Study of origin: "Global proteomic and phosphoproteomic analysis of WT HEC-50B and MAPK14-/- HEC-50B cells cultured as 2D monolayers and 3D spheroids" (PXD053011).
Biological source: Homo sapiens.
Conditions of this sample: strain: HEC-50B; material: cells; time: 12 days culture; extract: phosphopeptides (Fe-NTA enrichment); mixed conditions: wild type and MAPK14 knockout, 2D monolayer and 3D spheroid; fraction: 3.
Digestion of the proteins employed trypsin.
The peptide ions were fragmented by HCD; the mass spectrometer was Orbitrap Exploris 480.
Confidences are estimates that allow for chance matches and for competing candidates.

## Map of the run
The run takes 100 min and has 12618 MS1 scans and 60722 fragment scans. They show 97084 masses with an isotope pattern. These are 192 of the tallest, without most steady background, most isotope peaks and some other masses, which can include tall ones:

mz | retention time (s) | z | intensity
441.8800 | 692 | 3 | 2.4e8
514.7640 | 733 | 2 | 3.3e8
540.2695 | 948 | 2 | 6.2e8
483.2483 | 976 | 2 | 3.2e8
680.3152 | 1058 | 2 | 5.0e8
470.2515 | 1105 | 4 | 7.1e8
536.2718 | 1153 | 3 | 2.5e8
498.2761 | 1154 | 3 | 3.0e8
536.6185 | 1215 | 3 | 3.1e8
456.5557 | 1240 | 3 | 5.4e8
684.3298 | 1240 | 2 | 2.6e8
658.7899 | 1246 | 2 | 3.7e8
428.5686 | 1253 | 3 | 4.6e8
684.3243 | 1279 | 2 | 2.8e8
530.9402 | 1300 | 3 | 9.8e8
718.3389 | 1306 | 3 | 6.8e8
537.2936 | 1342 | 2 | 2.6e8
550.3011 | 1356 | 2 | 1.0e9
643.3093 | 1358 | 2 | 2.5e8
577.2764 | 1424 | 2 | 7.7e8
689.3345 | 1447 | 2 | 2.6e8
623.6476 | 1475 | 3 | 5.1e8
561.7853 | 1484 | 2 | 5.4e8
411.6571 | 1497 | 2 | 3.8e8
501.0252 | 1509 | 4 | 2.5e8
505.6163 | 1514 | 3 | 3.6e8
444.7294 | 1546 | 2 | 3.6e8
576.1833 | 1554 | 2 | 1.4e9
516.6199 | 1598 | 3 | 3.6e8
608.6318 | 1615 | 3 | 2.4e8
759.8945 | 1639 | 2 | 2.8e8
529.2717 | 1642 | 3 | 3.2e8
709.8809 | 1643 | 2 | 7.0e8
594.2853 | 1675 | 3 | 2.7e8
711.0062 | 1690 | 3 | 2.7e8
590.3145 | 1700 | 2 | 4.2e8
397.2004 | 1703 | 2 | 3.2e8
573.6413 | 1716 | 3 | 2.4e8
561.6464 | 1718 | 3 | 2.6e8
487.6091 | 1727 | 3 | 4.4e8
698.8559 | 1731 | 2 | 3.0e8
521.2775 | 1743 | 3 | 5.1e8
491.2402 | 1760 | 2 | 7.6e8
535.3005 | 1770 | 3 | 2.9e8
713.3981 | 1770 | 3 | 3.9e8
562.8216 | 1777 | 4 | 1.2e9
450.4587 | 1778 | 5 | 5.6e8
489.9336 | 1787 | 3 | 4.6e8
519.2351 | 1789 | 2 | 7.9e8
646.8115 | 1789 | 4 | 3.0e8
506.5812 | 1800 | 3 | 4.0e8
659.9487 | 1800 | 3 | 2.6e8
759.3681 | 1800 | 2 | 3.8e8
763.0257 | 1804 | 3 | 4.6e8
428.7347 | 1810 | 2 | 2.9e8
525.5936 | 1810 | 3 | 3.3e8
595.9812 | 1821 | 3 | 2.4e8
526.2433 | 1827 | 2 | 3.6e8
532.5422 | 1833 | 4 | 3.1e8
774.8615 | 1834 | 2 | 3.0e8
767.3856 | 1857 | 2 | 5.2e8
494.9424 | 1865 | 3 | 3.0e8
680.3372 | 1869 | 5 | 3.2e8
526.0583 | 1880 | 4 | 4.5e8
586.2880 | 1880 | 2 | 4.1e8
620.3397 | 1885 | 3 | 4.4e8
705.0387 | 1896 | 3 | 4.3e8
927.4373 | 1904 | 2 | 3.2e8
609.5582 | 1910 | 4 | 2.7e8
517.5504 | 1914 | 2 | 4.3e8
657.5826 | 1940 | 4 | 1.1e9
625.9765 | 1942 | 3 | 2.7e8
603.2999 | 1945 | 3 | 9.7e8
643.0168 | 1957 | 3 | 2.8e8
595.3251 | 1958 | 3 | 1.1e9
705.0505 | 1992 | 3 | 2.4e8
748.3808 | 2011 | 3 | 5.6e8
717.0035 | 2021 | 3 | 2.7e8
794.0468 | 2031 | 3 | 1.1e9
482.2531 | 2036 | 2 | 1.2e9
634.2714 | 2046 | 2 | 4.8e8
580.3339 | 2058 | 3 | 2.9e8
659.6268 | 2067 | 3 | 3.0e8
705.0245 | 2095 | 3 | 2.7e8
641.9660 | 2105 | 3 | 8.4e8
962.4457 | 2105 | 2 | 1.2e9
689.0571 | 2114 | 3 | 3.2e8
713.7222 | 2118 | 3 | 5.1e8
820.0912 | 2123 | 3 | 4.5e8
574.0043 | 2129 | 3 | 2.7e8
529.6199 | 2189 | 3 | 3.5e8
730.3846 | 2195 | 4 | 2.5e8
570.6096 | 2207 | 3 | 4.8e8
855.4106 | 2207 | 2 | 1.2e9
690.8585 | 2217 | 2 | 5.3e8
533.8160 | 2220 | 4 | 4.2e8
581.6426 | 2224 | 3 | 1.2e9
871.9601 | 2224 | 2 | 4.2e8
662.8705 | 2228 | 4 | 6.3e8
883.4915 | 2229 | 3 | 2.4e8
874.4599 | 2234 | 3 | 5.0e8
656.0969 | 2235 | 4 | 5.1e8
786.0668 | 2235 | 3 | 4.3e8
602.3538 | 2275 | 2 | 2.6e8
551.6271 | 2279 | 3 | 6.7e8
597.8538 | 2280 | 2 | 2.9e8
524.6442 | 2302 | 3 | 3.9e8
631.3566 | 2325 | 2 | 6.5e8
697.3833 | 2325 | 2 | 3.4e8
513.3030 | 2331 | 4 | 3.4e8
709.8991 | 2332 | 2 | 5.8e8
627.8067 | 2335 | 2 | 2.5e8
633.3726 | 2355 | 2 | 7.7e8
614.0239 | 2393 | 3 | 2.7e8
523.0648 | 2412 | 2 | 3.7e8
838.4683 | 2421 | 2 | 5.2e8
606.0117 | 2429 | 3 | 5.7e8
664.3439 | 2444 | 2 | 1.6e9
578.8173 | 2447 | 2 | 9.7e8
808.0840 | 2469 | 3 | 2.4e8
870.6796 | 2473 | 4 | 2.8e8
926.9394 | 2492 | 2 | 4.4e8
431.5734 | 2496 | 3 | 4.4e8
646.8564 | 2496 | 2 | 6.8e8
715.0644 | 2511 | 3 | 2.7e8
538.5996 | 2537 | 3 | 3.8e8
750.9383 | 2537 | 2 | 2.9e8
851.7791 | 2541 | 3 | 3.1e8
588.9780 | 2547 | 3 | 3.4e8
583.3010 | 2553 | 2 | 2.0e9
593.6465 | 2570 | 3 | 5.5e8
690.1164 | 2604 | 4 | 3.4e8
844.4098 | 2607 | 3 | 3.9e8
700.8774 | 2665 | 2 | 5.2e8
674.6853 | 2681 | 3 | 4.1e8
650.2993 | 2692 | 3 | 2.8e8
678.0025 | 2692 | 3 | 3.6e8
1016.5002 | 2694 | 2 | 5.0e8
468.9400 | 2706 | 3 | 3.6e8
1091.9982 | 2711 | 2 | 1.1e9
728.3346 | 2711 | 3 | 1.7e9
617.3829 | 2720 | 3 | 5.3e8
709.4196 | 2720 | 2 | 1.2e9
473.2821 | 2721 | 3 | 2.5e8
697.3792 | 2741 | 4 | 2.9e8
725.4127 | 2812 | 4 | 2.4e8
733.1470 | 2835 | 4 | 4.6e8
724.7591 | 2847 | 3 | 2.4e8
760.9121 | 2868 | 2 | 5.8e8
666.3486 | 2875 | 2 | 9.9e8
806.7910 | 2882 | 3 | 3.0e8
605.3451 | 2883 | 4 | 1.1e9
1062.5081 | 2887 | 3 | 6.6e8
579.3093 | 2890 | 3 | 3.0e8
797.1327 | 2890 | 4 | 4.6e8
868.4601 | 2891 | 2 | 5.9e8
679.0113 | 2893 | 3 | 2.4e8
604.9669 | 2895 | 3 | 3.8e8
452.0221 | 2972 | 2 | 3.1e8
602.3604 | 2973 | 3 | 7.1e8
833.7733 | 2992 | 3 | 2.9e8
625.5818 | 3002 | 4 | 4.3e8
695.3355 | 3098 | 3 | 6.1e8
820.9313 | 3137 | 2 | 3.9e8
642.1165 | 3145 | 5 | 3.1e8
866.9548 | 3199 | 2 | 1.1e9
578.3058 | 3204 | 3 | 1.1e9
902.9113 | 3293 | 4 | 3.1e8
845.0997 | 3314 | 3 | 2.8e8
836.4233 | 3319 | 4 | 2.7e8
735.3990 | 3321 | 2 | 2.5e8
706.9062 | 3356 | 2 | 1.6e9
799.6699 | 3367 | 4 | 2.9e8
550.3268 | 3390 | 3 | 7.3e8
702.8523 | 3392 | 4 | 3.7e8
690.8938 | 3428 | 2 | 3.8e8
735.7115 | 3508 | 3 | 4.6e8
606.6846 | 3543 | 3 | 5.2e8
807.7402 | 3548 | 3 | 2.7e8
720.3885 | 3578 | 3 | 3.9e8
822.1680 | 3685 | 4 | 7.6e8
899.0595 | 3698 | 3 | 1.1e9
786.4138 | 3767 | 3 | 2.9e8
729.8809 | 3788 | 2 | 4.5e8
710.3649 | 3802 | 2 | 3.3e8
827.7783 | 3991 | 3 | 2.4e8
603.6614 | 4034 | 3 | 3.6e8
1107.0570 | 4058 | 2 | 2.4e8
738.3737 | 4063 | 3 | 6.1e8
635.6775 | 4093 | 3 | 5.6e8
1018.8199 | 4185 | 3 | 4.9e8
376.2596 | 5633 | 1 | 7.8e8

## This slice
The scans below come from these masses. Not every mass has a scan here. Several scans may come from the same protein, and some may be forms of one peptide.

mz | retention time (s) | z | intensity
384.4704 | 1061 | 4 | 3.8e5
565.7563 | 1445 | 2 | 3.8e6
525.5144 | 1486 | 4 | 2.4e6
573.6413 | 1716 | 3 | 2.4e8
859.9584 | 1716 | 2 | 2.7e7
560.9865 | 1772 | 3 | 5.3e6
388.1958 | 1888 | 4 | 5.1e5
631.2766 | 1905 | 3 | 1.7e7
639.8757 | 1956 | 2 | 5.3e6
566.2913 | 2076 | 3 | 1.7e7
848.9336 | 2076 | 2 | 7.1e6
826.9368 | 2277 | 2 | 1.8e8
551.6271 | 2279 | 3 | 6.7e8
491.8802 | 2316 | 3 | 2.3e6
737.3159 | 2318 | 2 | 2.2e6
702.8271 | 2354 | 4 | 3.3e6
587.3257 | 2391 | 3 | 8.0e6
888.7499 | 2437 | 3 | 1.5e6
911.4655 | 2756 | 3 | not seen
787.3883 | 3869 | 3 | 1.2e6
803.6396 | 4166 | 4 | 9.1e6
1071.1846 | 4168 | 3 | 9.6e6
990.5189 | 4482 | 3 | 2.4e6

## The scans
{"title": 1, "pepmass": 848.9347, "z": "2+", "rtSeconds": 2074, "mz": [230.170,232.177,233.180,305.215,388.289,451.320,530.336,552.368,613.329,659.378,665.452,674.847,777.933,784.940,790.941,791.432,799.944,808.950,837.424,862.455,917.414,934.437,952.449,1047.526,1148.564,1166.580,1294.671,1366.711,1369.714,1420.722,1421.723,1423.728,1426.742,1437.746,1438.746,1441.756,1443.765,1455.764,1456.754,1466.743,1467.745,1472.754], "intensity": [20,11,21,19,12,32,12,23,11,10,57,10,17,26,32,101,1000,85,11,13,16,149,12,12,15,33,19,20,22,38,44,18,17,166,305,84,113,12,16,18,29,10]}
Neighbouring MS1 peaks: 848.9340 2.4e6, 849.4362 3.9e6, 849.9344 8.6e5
Sequences that fit:
- (tmtpro)-S(ph)REC(cam)DITK(tmtpro)	0.99
From: Peptidyl-prolyl cis-trans isomerase G (PPIG, Q13427)
Ions assigned: 305.215: tag ion, 451.320: y1, 530.336: b2-H3PO4, 552.368: y2, 613.329: y7²⁺, 659.378: b3-H3PO4, 665.452: y3, 799.944: p-H3PO4²⁺, 934.437: b5-H3PO4, 1047.526: b6-H3PO4, 1148.564: b7-H3PO4

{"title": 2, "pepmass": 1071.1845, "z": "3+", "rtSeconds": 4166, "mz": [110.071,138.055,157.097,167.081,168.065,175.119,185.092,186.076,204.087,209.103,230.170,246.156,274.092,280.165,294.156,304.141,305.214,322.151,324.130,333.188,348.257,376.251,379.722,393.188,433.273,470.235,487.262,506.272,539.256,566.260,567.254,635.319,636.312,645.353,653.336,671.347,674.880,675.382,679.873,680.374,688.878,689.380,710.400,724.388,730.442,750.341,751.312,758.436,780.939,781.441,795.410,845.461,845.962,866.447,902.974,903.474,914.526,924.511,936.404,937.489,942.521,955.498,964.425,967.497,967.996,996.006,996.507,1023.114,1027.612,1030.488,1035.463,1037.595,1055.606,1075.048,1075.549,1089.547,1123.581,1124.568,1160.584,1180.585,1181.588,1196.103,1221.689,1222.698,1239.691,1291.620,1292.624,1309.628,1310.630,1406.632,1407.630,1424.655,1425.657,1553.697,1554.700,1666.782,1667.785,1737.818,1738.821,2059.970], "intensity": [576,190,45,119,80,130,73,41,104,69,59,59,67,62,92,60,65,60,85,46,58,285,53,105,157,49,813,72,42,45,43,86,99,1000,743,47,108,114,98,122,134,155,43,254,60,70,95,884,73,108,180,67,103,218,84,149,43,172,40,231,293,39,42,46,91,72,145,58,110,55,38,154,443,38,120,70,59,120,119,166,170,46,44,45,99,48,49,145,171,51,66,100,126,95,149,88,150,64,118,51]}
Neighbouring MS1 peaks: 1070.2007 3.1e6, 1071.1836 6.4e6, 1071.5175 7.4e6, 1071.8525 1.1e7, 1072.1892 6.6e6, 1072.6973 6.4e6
Sequences that fit:
- (tmtpro)-AGPDLPSLPSHALEDEGWAAAAPS(ph)PGSAR	0.99
From: Cdc42 effector protein 4 (CDC42EP4, Q9H3Q1)
Ions assigned: 110.071: immonium H, 157.097: int(PS-CO), 167.081: int(PS-H2O), 175.119: y1, 185.092: int(PS), 209.103: int(HA), 246.156: y2, 304.141: int(PSH-H2O), 305.214: tag ion, 322.151: int(PSH), 333.188: y3, 348.257: a1, 376.251: b1, 393.188: int(PSHA), 433.273: b2, 470.235: y5-NH3, 487.262: y5, 506.272: int(PSHAL), 635.319: int(PSHALE), 645.353: b4, 653.336: y7-H3PO4, 679.873: b11-H2O²⁺, 680.374: b11-H2O²⁺+i, 688.878: b11²⁺, 689.380: b11²⁺+i, 730.442: a5, 751.312: y7, 758.436: b5, 780.939: b13²⁺, 781.441: b13²⁺+i, 795.410: y9-H3PO4, 845.461: b14²⁺, 845.962: b14²⁺+i, 866.447: y10-H3PO4, 902.974: b15²⁺, 903.474: b15²⁺+i, 914.526: a7, 924.511: b7-H2O, 937.489: y11-H3PO4, 942.521: b7, 964.425: y10, 967.497: b16²⁺, 967.996: b16²⁺+i, 996.006: b17²⁺, 996.507: b17²⁺+i, 1027.612: a8, 1035.463: y11, 1037.595: b8-H2O, 1055.606: b8, 1124.568: b19²⁺, 1180.585: y13-H3PO4, 1181.588: y13-H3PO4+i, 1221.689: b10-H2O, 1222.698: b10-H2O+i, 1239.691: b10, 1292.624: y26-H3PO4²⁺, 1309.628: y14-H3PO4, 1310.630: y14-H3PO4+i, 1424.655: y15-H3PO4, 1425.657: y15-H3PO4+i, 1553.697: y16-H3PO4, 1554.700: y16-H3PO4+i, 1666.782: y17-H3PO4, 1667.785: y17-H3PO4+i, 1737.818: y18-H3PO4, 1738.821: y18-H3PO4+i

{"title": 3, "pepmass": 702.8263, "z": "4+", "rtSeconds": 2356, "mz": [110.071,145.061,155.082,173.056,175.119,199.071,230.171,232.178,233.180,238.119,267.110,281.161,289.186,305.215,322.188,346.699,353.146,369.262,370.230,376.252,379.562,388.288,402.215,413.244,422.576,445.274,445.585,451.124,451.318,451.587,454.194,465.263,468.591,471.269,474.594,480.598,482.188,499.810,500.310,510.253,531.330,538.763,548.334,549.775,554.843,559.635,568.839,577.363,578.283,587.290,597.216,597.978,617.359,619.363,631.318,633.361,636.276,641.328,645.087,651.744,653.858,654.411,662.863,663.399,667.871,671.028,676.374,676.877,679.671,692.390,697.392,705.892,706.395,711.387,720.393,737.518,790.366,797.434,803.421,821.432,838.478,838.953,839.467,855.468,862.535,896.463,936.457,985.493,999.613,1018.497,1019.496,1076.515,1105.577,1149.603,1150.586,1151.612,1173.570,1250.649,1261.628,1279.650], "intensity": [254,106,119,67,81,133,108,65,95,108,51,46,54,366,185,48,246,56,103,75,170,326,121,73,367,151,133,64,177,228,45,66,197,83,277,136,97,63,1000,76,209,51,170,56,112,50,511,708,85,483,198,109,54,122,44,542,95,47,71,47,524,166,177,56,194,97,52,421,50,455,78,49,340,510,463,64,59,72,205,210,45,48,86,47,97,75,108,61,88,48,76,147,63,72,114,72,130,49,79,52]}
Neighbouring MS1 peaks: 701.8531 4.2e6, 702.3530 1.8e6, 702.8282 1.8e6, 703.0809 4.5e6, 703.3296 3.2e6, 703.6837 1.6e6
Sequences that fit:
- (tmtpro)-K(tmtpro)FDHESSPGT(ph)DEDK(tmtpro)S(ph)G	0.75
- (tmtpro)-K(tmtpro)FDHESS(ph)PGTDEDK(tmtpro)S(ph)G	0.10
The doubt is over which residue is modified.
From: Peptidyl-prolyl cis-trans isomerase G (PPIG, Q13427)
Ions assigned, taking the likeliest candidate: 110.071: immonium H, 145.061: y2-H3PO4, 155.082: int(PG), 267.110: int(HE), 289.186: y3-H3PO4²⁺, 305.215: tag ion, 346.699: y4-H3PO4²⁺, 369.262: b1²⁺, 379.562: b4³⁺, 422.576: b5³⁺, 451.124: int(PGT(ph)D), 451.587: b6³⁺, 480.598: b7³⁺, 500.310: b3²⁺, 548.334: int(DK(tmtpro)), 568.839: b4²⁺, 577.363: y3-H3PO4, 633.361: b5²⁺, 636.276: y9-H3PO4²⁺, 667.871: b6-H2O²⁺, 676.877: b6²⁺, 692.390: y4-H3PO4, 711.387: b7-H2O²⁺, 720.393: b7²⁺, 737.518: b1, 790.366: y4, 797.434: b9²⁺, 821.432: y5-H3PO4, 838.953: b10-H3PO4²⁺, 896.463: b11-H3PO4²⁺, 936.457: y6-H3PO4, 999.613: b3, 1018.497: b13-H3PO4²⁺

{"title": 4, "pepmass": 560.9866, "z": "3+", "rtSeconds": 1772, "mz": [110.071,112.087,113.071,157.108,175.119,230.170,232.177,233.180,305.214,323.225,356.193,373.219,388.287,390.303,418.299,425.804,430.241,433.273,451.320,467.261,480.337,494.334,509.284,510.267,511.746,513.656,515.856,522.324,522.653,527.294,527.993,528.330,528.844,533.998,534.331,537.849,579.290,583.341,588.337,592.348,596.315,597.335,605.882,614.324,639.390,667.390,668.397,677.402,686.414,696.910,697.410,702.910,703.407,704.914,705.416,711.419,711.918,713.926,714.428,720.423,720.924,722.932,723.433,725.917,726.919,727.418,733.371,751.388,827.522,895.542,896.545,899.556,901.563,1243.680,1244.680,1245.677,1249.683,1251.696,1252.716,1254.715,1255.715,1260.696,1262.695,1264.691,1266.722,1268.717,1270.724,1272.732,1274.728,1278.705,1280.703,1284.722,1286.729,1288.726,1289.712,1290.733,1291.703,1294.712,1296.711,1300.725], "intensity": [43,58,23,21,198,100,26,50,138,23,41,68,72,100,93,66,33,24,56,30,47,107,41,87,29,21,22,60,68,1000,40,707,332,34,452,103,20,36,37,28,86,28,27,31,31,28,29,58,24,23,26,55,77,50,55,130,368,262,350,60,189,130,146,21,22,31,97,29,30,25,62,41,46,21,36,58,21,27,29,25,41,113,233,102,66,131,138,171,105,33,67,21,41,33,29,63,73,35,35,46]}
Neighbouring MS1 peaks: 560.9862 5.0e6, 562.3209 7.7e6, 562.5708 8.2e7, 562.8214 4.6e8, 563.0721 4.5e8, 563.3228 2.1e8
Sequences that fit:
- (tmtpro)-IK(tmtpro)HS(ph)PGPTR	0.99
From: Optineurin (OPTN, Q96CV9)
Ions assigned: 110.071: immonium H, 112.087: immonium R-NH3, 157.108: y1-H2O, 175.119: y1, 305.214: tag ion, 356.193: y3-NH3, 373.219: y3, 390.303: a1, 418.299: b1, 425.804: b2²⁺, 430.241: y4, 494.334: b3²⁺, 509.284: y5-H2O, 510.267: y5-NH3, 527.294: y5, 528.330: p-H3PO4³⁺, 528.844: b4-H3PO4²⁺, 583.341: y8-H3PO4²⁺, 596.315: y6-H3PO4, 605.882: b6-H3PO4²⁺, 733.371: y7-H3PO4, 1290.733: b6-H2O, 1291.703: b6-NH3

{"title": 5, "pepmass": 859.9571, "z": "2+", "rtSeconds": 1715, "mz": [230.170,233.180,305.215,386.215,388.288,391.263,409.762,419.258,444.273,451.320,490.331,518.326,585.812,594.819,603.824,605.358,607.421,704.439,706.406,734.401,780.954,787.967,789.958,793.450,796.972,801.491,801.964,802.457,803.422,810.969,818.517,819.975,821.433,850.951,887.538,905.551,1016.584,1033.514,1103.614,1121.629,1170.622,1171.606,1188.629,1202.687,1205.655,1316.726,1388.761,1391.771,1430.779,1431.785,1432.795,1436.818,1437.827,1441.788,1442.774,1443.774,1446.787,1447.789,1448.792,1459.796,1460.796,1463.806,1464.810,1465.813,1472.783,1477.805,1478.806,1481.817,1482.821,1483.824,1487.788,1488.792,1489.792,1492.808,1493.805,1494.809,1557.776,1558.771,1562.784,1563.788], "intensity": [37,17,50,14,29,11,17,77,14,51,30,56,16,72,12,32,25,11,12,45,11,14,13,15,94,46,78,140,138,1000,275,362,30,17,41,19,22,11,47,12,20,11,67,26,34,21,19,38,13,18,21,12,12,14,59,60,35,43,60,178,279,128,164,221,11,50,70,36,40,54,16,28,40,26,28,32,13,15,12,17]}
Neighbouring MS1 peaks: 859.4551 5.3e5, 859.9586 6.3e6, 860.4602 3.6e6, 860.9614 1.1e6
Sequences that fit:
- (tmtpro)-NVSES(ph)PNRK(tmtpro)	0.99
From: Peptidyl-prolyl cis-trans isomerase G (PPIG, Q13427)
Ions assigned: 305.215: tag ion, 391.263: a1, 409.762: y4²⁺, 419.258: b1, 444.273: y5-H3PO4²⁺, 451.320: y1, 490.331: a2, 518.326: b2, 585.812: b8-H3PO4²⁺, 605.358: b3, 607.421: y2, 704.439: y3-NH3, 706.406: a4, 734.401: b4, 801.491: y4-NH3, 803.422: b5-H3PO4, 810.969: p-H3PO4²⁺, 818.517: y4, 850.951: p-H2O²⁺, 887.538: y5-H3PO4, 1016.584: y6-H3PO4, 1103.614: y7-H3PO4, 1170.622: b8-H3PO4, 1202.687: y8-H3PO4

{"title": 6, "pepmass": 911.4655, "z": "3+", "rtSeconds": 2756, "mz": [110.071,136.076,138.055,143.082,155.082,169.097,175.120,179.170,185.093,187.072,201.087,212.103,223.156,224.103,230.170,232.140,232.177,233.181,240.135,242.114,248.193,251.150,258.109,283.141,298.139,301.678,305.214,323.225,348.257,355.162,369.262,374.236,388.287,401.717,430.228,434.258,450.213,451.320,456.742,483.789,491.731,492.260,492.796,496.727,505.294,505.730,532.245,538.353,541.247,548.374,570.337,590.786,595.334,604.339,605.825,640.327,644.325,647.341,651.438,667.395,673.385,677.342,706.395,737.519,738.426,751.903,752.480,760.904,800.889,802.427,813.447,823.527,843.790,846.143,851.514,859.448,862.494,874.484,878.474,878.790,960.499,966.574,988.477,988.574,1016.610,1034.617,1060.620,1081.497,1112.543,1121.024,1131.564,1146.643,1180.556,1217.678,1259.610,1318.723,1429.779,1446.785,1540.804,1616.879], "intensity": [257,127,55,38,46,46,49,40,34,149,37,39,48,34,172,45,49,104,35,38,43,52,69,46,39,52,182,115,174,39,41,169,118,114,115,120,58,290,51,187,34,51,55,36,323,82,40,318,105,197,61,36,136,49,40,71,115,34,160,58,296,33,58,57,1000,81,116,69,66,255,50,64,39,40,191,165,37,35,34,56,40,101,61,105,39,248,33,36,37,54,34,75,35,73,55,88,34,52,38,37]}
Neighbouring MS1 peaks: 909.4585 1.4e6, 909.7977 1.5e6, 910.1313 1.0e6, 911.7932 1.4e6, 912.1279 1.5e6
Sequences that fit:
- (tmtpro)-K(tmtpro)C(cam)S(ph)PGS(ph)PTDPNATLSK(tmtpro)	0.80
From: Forkhead box protein J2 (FOXJ2, Q9P0K8), if the peptide is right
Ions assigned: 305.214: tag ion, 369.262: b1²⁺, 451.320: y1, 483.789: b3-H3PO4²⁺, 538.353: y2, 644.325: b6-H3PO4²⁺, 651.438: y3, 737.519: b1, 752.480: y4, 800.889: b9-H3PO4²⁺, 823.527: y5, 878.790: p-H3PO4³⁺, 966.574: b3-H3PO4, 1016.610: y7-H2O, 1034.617: y7

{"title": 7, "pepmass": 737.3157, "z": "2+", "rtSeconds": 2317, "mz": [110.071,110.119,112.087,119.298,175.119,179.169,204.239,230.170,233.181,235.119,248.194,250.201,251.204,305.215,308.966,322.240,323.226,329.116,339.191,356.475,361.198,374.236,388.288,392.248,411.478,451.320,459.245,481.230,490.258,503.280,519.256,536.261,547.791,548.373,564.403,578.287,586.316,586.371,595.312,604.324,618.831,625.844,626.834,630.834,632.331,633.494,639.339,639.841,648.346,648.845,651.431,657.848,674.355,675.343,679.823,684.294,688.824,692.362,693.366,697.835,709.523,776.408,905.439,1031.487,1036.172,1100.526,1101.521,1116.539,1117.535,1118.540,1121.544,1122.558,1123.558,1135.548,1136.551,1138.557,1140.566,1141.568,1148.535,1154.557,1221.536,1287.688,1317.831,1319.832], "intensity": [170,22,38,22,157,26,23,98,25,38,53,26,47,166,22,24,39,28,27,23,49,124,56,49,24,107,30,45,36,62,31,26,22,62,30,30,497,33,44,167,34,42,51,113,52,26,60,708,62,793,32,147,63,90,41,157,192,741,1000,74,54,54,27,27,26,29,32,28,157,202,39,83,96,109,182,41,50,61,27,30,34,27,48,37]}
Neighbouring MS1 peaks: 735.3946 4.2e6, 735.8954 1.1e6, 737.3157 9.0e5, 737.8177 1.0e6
Sequences that fit:
- (tmtpro)-S(ph)ET(ph)PPHWR	0.99
From: Peptidyl-prolyl cis-trans isomerase G (PPIG, Q13427)
Ions assigned: 110.071: immonium H, 112.087: immonium R-NH3, 175.119: y1, 305.215: tag ion, 361.198: y2, 481.230: y3-NH3, 503.280: b2-H3PO4, 578.287: y4-NH3, 595.312: y4, 675.343: y5-NH3, 684.294: b3-H3PO4, 692.362: y5

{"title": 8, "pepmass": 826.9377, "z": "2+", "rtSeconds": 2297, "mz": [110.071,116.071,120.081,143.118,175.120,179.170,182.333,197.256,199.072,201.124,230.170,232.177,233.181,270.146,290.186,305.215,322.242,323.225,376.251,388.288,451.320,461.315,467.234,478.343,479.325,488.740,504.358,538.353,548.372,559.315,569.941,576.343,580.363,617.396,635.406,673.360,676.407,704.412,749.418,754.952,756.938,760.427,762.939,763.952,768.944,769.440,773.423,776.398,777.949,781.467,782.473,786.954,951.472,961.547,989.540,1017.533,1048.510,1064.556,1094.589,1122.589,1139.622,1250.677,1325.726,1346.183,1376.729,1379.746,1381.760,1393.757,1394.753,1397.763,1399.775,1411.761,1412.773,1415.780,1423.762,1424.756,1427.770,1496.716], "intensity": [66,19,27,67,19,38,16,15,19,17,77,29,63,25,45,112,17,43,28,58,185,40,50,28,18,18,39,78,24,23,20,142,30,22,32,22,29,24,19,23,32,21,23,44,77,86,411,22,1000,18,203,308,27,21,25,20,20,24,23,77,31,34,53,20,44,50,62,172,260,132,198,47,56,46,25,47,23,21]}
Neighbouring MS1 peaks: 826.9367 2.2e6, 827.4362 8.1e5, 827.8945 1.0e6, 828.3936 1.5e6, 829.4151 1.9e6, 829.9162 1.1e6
Sequences that fit:
- (tmtpro)-RDQS(ph)PFSK(tmtpro)	0.99
From: Peptidyl-prolyl cis-trans isomerase G (PPIG, Q13427)
Ions assigned: 120.081: immonium F, 305.215: tag ion, 451.320: y1, 461.315: b1, 538.353: y2, 559.315: b2-NH3, 576.343: b2, 676.407: a3, 773.423: b4-H3PO4, 777.949: p-H3PO4²⁺, 782.473: y4, 1094.589: y7-H3PO4

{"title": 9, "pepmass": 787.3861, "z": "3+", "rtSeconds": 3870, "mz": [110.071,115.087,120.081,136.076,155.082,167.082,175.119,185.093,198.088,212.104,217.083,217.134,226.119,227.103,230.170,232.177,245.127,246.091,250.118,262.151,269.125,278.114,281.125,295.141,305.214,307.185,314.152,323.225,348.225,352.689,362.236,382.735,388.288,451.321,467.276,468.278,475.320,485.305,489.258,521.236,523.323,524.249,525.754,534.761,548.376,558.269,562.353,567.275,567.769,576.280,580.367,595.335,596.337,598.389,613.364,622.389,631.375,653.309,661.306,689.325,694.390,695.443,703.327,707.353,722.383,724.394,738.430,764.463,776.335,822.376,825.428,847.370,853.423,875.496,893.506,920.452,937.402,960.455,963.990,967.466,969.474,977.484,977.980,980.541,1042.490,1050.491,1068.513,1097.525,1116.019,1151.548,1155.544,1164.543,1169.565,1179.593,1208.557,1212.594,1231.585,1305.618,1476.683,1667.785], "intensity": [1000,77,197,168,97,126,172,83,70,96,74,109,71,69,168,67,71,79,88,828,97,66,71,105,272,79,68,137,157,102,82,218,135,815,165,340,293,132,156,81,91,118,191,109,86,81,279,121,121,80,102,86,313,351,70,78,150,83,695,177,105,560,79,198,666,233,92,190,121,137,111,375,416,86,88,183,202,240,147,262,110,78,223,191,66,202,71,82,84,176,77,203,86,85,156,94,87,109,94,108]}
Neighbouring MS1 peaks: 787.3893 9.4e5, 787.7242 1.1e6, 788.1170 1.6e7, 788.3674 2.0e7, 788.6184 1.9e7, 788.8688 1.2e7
Sequences that fit:
- (tmtpro)-GISC(cam)MNTTLSES(ph)PFK(tmtpro)	0.98
From: Inorganic pyrophosphatase (PPA1, Q15181)
Ions assigned: 120.081: immonium F, 305.214: tag ion, 348.225: y3²⁺, 362.236: b1, 382.735: y4-H3PO4²⁺, 451.321: y1, 475.320: b2, 562.353: b3, 598.389: y2, 694.390: a4, 695.443: y3, 722.383: b4, 764.463: y4-H3PO4, 825.428: a5, 853.423: b5, 893.506: y5-H3PO4, 967.466: b6, 980.541: y6-H3PO4, 1068.513: b7, 1151.548: b8-H2O, 1169.565: b8

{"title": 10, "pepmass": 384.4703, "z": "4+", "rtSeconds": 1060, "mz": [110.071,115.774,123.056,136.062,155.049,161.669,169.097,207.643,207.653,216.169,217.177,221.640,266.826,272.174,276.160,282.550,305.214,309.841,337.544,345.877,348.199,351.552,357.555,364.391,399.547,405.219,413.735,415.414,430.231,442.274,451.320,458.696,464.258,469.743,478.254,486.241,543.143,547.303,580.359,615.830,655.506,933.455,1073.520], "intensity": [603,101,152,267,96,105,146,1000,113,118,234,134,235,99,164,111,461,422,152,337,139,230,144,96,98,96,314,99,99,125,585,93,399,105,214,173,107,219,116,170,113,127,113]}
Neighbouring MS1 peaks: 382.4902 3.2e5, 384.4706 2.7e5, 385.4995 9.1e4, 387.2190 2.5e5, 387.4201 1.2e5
Sequences that fit:
- (tmtpro)-HNRNEEK(tmtpro)	0.95
From: Peptidyl-prolyl cis-trans isomerase G (PPIG, Q13427)
Ions assigned: 110.071: immonium H, 221.640: b1²⁺, 276.160: b4³⁺, 305.214: tag ion, 348.199: b3-NH3²⁺, 405.219: b4-NH3²⁺, 413.735: b4²⁺, 442.274: b1, 451.320: y1, 469.743: b5-NH3²⁺, 478.254: b5²⁺, 547.303: y6²⁺, 580.359: y2

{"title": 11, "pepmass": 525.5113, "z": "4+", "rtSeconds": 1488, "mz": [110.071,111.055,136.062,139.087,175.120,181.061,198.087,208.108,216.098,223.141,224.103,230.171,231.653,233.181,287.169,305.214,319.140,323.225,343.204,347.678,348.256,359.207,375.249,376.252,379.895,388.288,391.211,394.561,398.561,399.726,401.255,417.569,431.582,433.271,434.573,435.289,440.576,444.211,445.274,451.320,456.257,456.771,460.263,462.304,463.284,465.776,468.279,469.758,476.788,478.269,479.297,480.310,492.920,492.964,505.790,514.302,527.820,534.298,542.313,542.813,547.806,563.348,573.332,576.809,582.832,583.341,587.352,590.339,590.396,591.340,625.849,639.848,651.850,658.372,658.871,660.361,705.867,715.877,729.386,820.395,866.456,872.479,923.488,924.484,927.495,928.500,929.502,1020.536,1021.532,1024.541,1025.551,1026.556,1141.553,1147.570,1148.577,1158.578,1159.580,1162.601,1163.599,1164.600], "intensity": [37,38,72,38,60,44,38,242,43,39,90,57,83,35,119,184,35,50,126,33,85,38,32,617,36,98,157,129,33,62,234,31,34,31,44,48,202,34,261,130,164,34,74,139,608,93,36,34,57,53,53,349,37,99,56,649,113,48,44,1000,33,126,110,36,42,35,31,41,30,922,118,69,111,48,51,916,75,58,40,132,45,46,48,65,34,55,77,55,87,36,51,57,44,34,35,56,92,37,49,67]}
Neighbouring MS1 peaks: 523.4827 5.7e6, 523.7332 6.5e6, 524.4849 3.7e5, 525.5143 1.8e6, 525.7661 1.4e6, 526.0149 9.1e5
Sequences that fit:
- (tmtpro)-ASQC(cam)S(ph)PGPEGHRK(tmtpro)	0.85
From: BRD4-interacting chromatin-remodeling complex-associated protein-like (BICRAL, Q6AI39)
Ions assigned: 110.071: immonium H, 198.087: int(SQ-H2O), 216.098: int(SQ), 305.214: tag ion, 343.204: y6³⁺, 348.256: a1, 376.252: b1, 394.561: y8³⁺, 401.255: y4²⁺, 435.289: a2, 445.274: b2-H2O, 451.320: y1, 456.771: y5-H2O²⁺, 463.284: b2, 465.776: y5²⁺, 505.790: y6-NH3²⁺, 514.302: y6²⁺, 534.298: y7-NH3²⁺, 542.813: y7²⁺, 563.348: a3, 573.332: b3-H2O, 582.832: y8-NH3²⁺, 590.396: y2-NH3, 591.340: b3, 625.849: y9-H3PO4²⁺, 705.867: y10-H3PO4²⁺, 820.395: b5-H3PO4

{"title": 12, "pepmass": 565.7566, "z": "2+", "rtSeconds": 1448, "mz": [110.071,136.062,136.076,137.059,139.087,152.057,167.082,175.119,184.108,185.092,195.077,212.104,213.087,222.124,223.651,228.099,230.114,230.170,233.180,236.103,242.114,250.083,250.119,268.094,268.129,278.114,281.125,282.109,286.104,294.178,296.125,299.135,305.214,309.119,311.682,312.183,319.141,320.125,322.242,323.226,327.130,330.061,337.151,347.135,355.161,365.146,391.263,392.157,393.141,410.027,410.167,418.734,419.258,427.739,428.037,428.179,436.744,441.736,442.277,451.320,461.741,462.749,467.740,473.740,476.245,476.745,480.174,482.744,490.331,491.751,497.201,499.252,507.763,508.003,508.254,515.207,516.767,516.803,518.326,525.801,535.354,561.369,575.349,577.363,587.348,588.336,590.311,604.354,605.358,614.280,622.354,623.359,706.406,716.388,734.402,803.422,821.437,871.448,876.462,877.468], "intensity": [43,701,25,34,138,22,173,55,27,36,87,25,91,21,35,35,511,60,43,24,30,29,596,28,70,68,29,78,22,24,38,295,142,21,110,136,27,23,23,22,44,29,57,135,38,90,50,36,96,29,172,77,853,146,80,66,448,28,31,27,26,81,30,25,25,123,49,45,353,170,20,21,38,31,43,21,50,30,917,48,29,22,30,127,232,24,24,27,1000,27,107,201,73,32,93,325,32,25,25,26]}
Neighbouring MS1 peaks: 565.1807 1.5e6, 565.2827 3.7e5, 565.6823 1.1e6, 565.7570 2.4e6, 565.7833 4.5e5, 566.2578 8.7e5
Relative to scan 5, this peptide measures about 588.40 Da lighter. Shared peaks include that scan's b1, b2, b3 and b4. Shifted by that mass: scan 5's y4 to 230.114 (y2 here).
Sequences that fit:
- (tmtpro)-NVSES(ph)PN	0.95
From: Peptidyl-prolyl cis-trans isomerase G (PPIG, Q13427)
Ions assigned: 212.104: y2-H2O, 213.087: y2-NH3, 230.114: y2, 299.135: y3-H3PO4, 305.214: tag ion, 391.263: a1, 419.258: b1, 428.179: y4-H3PO4, 490.331: a2, 515.207: y5-H3PO4, 516.767: p-H3PO4²⁺, 518.326: b2, 577.363: a3, 587.348: b3-H2O, 588.336: b3-NH3, 605.358: b3, 614.280: y6-H3PO4, 706.406: a4, 716.388: b4-H2O, 734.402: b4, 803.422: b5-H3PO4

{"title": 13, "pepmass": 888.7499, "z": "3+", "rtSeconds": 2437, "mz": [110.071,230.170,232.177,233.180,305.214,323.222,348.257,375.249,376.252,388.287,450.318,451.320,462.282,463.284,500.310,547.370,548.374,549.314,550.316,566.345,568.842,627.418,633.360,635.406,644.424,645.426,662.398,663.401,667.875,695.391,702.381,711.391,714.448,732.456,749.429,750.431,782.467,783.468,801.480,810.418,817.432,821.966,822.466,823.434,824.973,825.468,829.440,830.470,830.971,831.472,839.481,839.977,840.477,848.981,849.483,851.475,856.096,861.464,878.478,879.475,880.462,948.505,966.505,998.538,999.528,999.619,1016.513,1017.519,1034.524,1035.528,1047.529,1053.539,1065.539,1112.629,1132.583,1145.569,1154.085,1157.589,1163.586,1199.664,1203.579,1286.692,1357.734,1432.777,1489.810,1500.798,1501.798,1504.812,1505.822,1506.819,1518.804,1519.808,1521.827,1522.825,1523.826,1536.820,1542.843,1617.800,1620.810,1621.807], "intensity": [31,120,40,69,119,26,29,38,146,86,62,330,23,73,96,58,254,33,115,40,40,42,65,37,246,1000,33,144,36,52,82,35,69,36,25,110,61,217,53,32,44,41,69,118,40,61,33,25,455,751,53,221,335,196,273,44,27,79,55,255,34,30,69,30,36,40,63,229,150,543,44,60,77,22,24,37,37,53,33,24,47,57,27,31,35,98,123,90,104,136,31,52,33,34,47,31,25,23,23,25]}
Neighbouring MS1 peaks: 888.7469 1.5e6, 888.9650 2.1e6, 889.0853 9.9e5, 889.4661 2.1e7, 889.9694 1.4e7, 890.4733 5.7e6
Sequences that fit:
- (tmtpro)-K(tmtpro)FDHES(ph)S(ph)PGTDEDK(tmtpro)	0.75
- (tmtpro)-K(tmtpro)FDHES(ph)SPGT(ph)DEDK(tmtpro)	0.10
The doubt is over which residue is modified.
From: Peptidyl-prolyl cis-trans isomerase G (PPIG, Q13427)
Ions assigned, taking the likeliest candidate: 110.071: immonium H, 305.214: tag ion, 451.320: y1, 500.310: b3²⁺, 566.345: y2, 568.842: b4²⁺, 633.360: b5²⁺, 667.875: b6-H3PO4²⁺, 695.391: y3, 810.418: y4, 856.096: p-H3PO4³⁺, 999.619: b3, 1047.529: y7-H2O, 1065.539: y7

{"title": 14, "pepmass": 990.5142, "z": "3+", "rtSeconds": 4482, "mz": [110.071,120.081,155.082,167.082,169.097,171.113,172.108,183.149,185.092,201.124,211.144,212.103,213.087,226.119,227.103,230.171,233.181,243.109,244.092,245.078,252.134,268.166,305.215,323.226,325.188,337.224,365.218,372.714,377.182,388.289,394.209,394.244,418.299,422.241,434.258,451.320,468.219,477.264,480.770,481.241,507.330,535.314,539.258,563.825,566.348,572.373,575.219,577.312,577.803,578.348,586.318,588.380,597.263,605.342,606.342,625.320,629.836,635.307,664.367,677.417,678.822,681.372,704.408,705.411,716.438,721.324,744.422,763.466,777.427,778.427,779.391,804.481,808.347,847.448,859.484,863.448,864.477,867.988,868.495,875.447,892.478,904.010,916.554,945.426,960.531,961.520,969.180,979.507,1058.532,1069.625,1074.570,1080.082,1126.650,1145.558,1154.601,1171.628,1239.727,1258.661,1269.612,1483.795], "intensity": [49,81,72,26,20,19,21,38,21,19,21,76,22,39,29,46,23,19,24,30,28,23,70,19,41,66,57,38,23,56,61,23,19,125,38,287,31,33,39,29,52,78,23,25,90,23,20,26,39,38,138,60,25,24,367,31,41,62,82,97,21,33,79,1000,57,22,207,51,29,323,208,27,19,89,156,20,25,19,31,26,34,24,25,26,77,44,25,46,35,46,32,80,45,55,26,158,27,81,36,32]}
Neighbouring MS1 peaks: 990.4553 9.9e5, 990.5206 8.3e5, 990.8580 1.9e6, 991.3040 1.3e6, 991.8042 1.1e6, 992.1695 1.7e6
Sequences that fit: unassigned

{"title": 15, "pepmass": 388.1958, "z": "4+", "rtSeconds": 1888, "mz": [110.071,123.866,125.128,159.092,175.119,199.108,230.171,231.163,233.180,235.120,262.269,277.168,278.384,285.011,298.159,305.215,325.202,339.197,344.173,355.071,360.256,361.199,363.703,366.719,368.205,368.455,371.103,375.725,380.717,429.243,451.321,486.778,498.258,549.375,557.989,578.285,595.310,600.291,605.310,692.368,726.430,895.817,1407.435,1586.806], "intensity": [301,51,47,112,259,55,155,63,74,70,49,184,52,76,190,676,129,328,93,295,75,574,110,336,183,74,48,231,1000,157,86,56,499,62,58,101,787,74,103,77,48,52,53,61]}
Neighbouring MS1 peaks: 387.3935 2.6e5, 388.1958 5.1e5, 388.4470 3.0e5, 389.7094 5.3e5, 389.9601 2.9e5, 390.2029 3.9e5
Relative to scan 7, the neutral mass is about 76.14 Da heavier. Shared peaks include that scan's y1, y2, y4 and y5.
Sequences that fit:
- (tmtpro)-RSET(ph)PPHWR	0.95
From: Peptidyl-prolyl cis-trans isomerase G (PPIG, Q13427)
Ions assigned: 110.071: immonium H, 159.092: immonium W, 175.119: y1, 199.108: y4³⁺, 231.163: b1²⁺, 235.120: int(PH), 298.159: y4²⁺, 305.215: tag ion, 339.197: b3²⁺, 344.173: y2-NH3, 361.199: y2, 363.703: p-H3PO4⁴⁺, 380.717: b4-H3PO4²⁺, 429.243: b5-H3PO4²⁺, 498.258: y3, 578.285: y4-NH3, 595.310: y4, 692.368: y5

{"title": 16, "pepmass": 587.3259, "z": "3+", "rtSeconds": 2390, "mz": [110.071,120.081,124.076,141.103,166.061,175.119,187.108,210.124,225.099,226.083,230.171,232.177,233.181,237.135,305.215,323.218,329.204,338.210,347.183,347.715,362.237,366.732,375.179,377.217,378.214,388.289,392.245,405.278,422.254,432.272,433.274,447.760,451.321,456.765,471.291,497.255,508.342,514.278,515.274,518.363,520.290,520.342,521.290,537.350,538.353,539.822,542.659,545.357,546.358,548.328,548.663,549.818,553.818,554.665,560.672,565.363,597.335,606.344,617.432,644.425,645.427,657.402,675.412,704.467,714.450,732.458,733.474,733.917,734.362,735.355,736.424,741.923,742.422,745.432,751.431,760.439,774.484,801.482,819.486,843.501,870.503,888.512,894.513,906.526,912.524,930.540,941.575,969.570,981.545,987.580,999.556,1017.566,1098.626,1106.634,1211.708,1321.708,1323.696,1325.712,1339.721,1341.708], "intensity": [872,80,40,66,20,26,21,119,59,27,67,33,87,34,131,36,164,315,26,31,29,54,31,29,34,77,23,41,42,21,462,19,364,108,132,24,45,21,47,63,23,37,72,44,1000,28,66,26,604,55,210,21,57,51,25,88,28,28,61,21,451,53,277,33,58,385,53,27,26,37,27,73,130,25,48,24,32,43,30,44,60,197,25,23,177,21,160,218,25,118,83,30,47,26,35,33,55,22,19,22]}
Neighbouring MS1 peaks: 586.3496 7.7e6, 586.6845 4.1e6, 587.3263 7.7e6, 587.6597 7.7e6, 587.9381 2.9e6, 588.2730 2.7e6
Sequences that fit:
- (tmtpro)-QLVSSS(ph)VHSK(tmtpro)	0.99
From: Cdc42 effector protein 4 (CDC42EP4, Q9H3Q1)
Ions assigned: 110.071: immonium H, 187.108: int(VS), 225.099: int(HS), 237.135: int(VH), 305.215: tag ion, 329.204: y3-H2O²⁺, 338.210: y3²⁺, 405.278: a1, 422.254: y5-H3PO4²⁺, 433.274: b1, 451.321: y1, 518.363: a2, 520.342: y2-H2O, 538.353: y2, 546.358: b2, 554.665: p-H3PO4³⁺, 606.344: b9-H3PO4²⁺, 617.432: a3, 645.427: b3, 657.402: y3-H2O, 675.412: y3, 704.467: a4, 714.450: b4-H2O, 732.458: b4, 774.484: y4, 801.482: b5-H2O, 819.486: b5, 843.501: y5-H3PO4, 888.512: b6-H3PO4, 930.540: y6-H3PO4, 987.580: b7-H3PO4, 1017.566: y7-H3PO4

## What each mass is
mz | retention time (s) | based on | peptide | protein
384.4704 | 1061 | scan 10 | (tmtpro)-HNRNEEK(tmtpro) | PPIG
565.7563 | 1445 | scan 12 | (tmtpro)-NVSES(ph)PN | PPIG
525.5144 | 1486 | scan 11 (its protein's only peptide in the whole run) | (tmtpro)-ASQC(cam)S(ph)PGPEGHRK(tmtpro) | BICRAL (rests on one peptide)
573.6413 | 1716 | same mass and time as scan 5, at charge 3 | (tmtpro)-NVSES(ph)PNRK(tmtpro) | PPIG
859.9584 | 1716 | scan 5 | (tmtpro)-NVSES(ph)PNRK(tmtpro) | PPIG
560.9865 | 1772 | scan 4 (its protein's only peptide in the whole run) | (tmtpro)-IK(tmtpro)HS(ph)PGPTR | OPTN (rests on one peptide)
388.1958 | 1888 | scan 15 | (tmtpro)-RSET(ph)PPHWR | PPIG
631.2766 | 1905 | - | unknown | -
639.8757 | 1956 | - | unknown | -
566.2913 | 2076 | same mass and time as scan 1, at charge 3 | (tmtpro)-S(ph)REC(cam)DITK(tmtpro) | PPIG
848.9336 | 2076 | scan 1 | (tmtpro)-S(ph)REC(cam)DITK(tmtpro) | PPIG
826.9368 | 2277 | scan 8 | (tmtpro)-RDQS(ph)PFSK(tmtpro) | PPIG
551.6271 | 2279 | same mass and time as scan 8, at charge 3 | (tmtpro)-RDQS(ph)PFSK(tmtpro) | PPIG
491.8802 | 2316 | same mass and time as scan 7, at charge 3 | (tmtpro)-S(ph)ET(ph)PPHWR | PPIG
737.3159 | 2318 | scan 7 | (tmtpro)-S(ph)ET(ph)PPHWR | PPIG
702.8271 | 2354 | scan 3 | (tmtpro)-K(tmtpro)FDHESSPGT(ph)DEDK(tmtpro)S(ph)G (site uncertain) | PPIG
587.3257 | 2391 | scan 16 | (tmtpro)-QLVSSS(ph)VHSK(tmtpro) | CDC42EP4
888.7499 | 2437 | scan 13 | (tmtpro)-K(tmtpro)FDHES(ph)S(ph)PGTDEDK(tmtpro) (site uncertain) | PPIG
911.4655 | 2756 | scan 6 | (tmtpro)-K(tmtpro)C(cam)S(ph)PGS(ph)PTDPNATLSK(tmtpro) (uncertain) | FOXJ2, if the peptide is right
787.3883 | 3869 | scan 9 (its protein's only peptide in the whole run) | (tmtpro)-GISC(cam)MNTTLSES(ph)PFK(tmtpro) | PPA1 (rests on one peptide)
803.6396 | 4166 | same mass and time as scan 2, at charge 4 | (tmtpro)-AGPDLPSLPSHALEDEGWAAAAPS(ph)PGSAR | CDC42EP4
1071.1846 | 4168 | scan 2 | (tmtpro)-AGPDLPSLPSHALEDEGWAAAAPS(ph)PGSAR | CDC42EP4
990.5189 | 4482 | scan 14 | unknown | -

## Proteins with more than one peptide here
- Scans 1, 3, 5, 7, 8, 10, 12, 13 and 15: 9 peptides of Peptidyl-prolyl cis-trans isomerase G (PPIG, Q13427). These scans cover residues 355-363, 411-419, 477-483, 546-553, 684-691 and 739-754 of its 754 residues.
- Scans 2 and 16: 2 peptides of Cdc42 effector protein 4 (CDC42EP4, Q9H3Q1). These scans cover residues 6-15 and 269-297 of its 356 residues.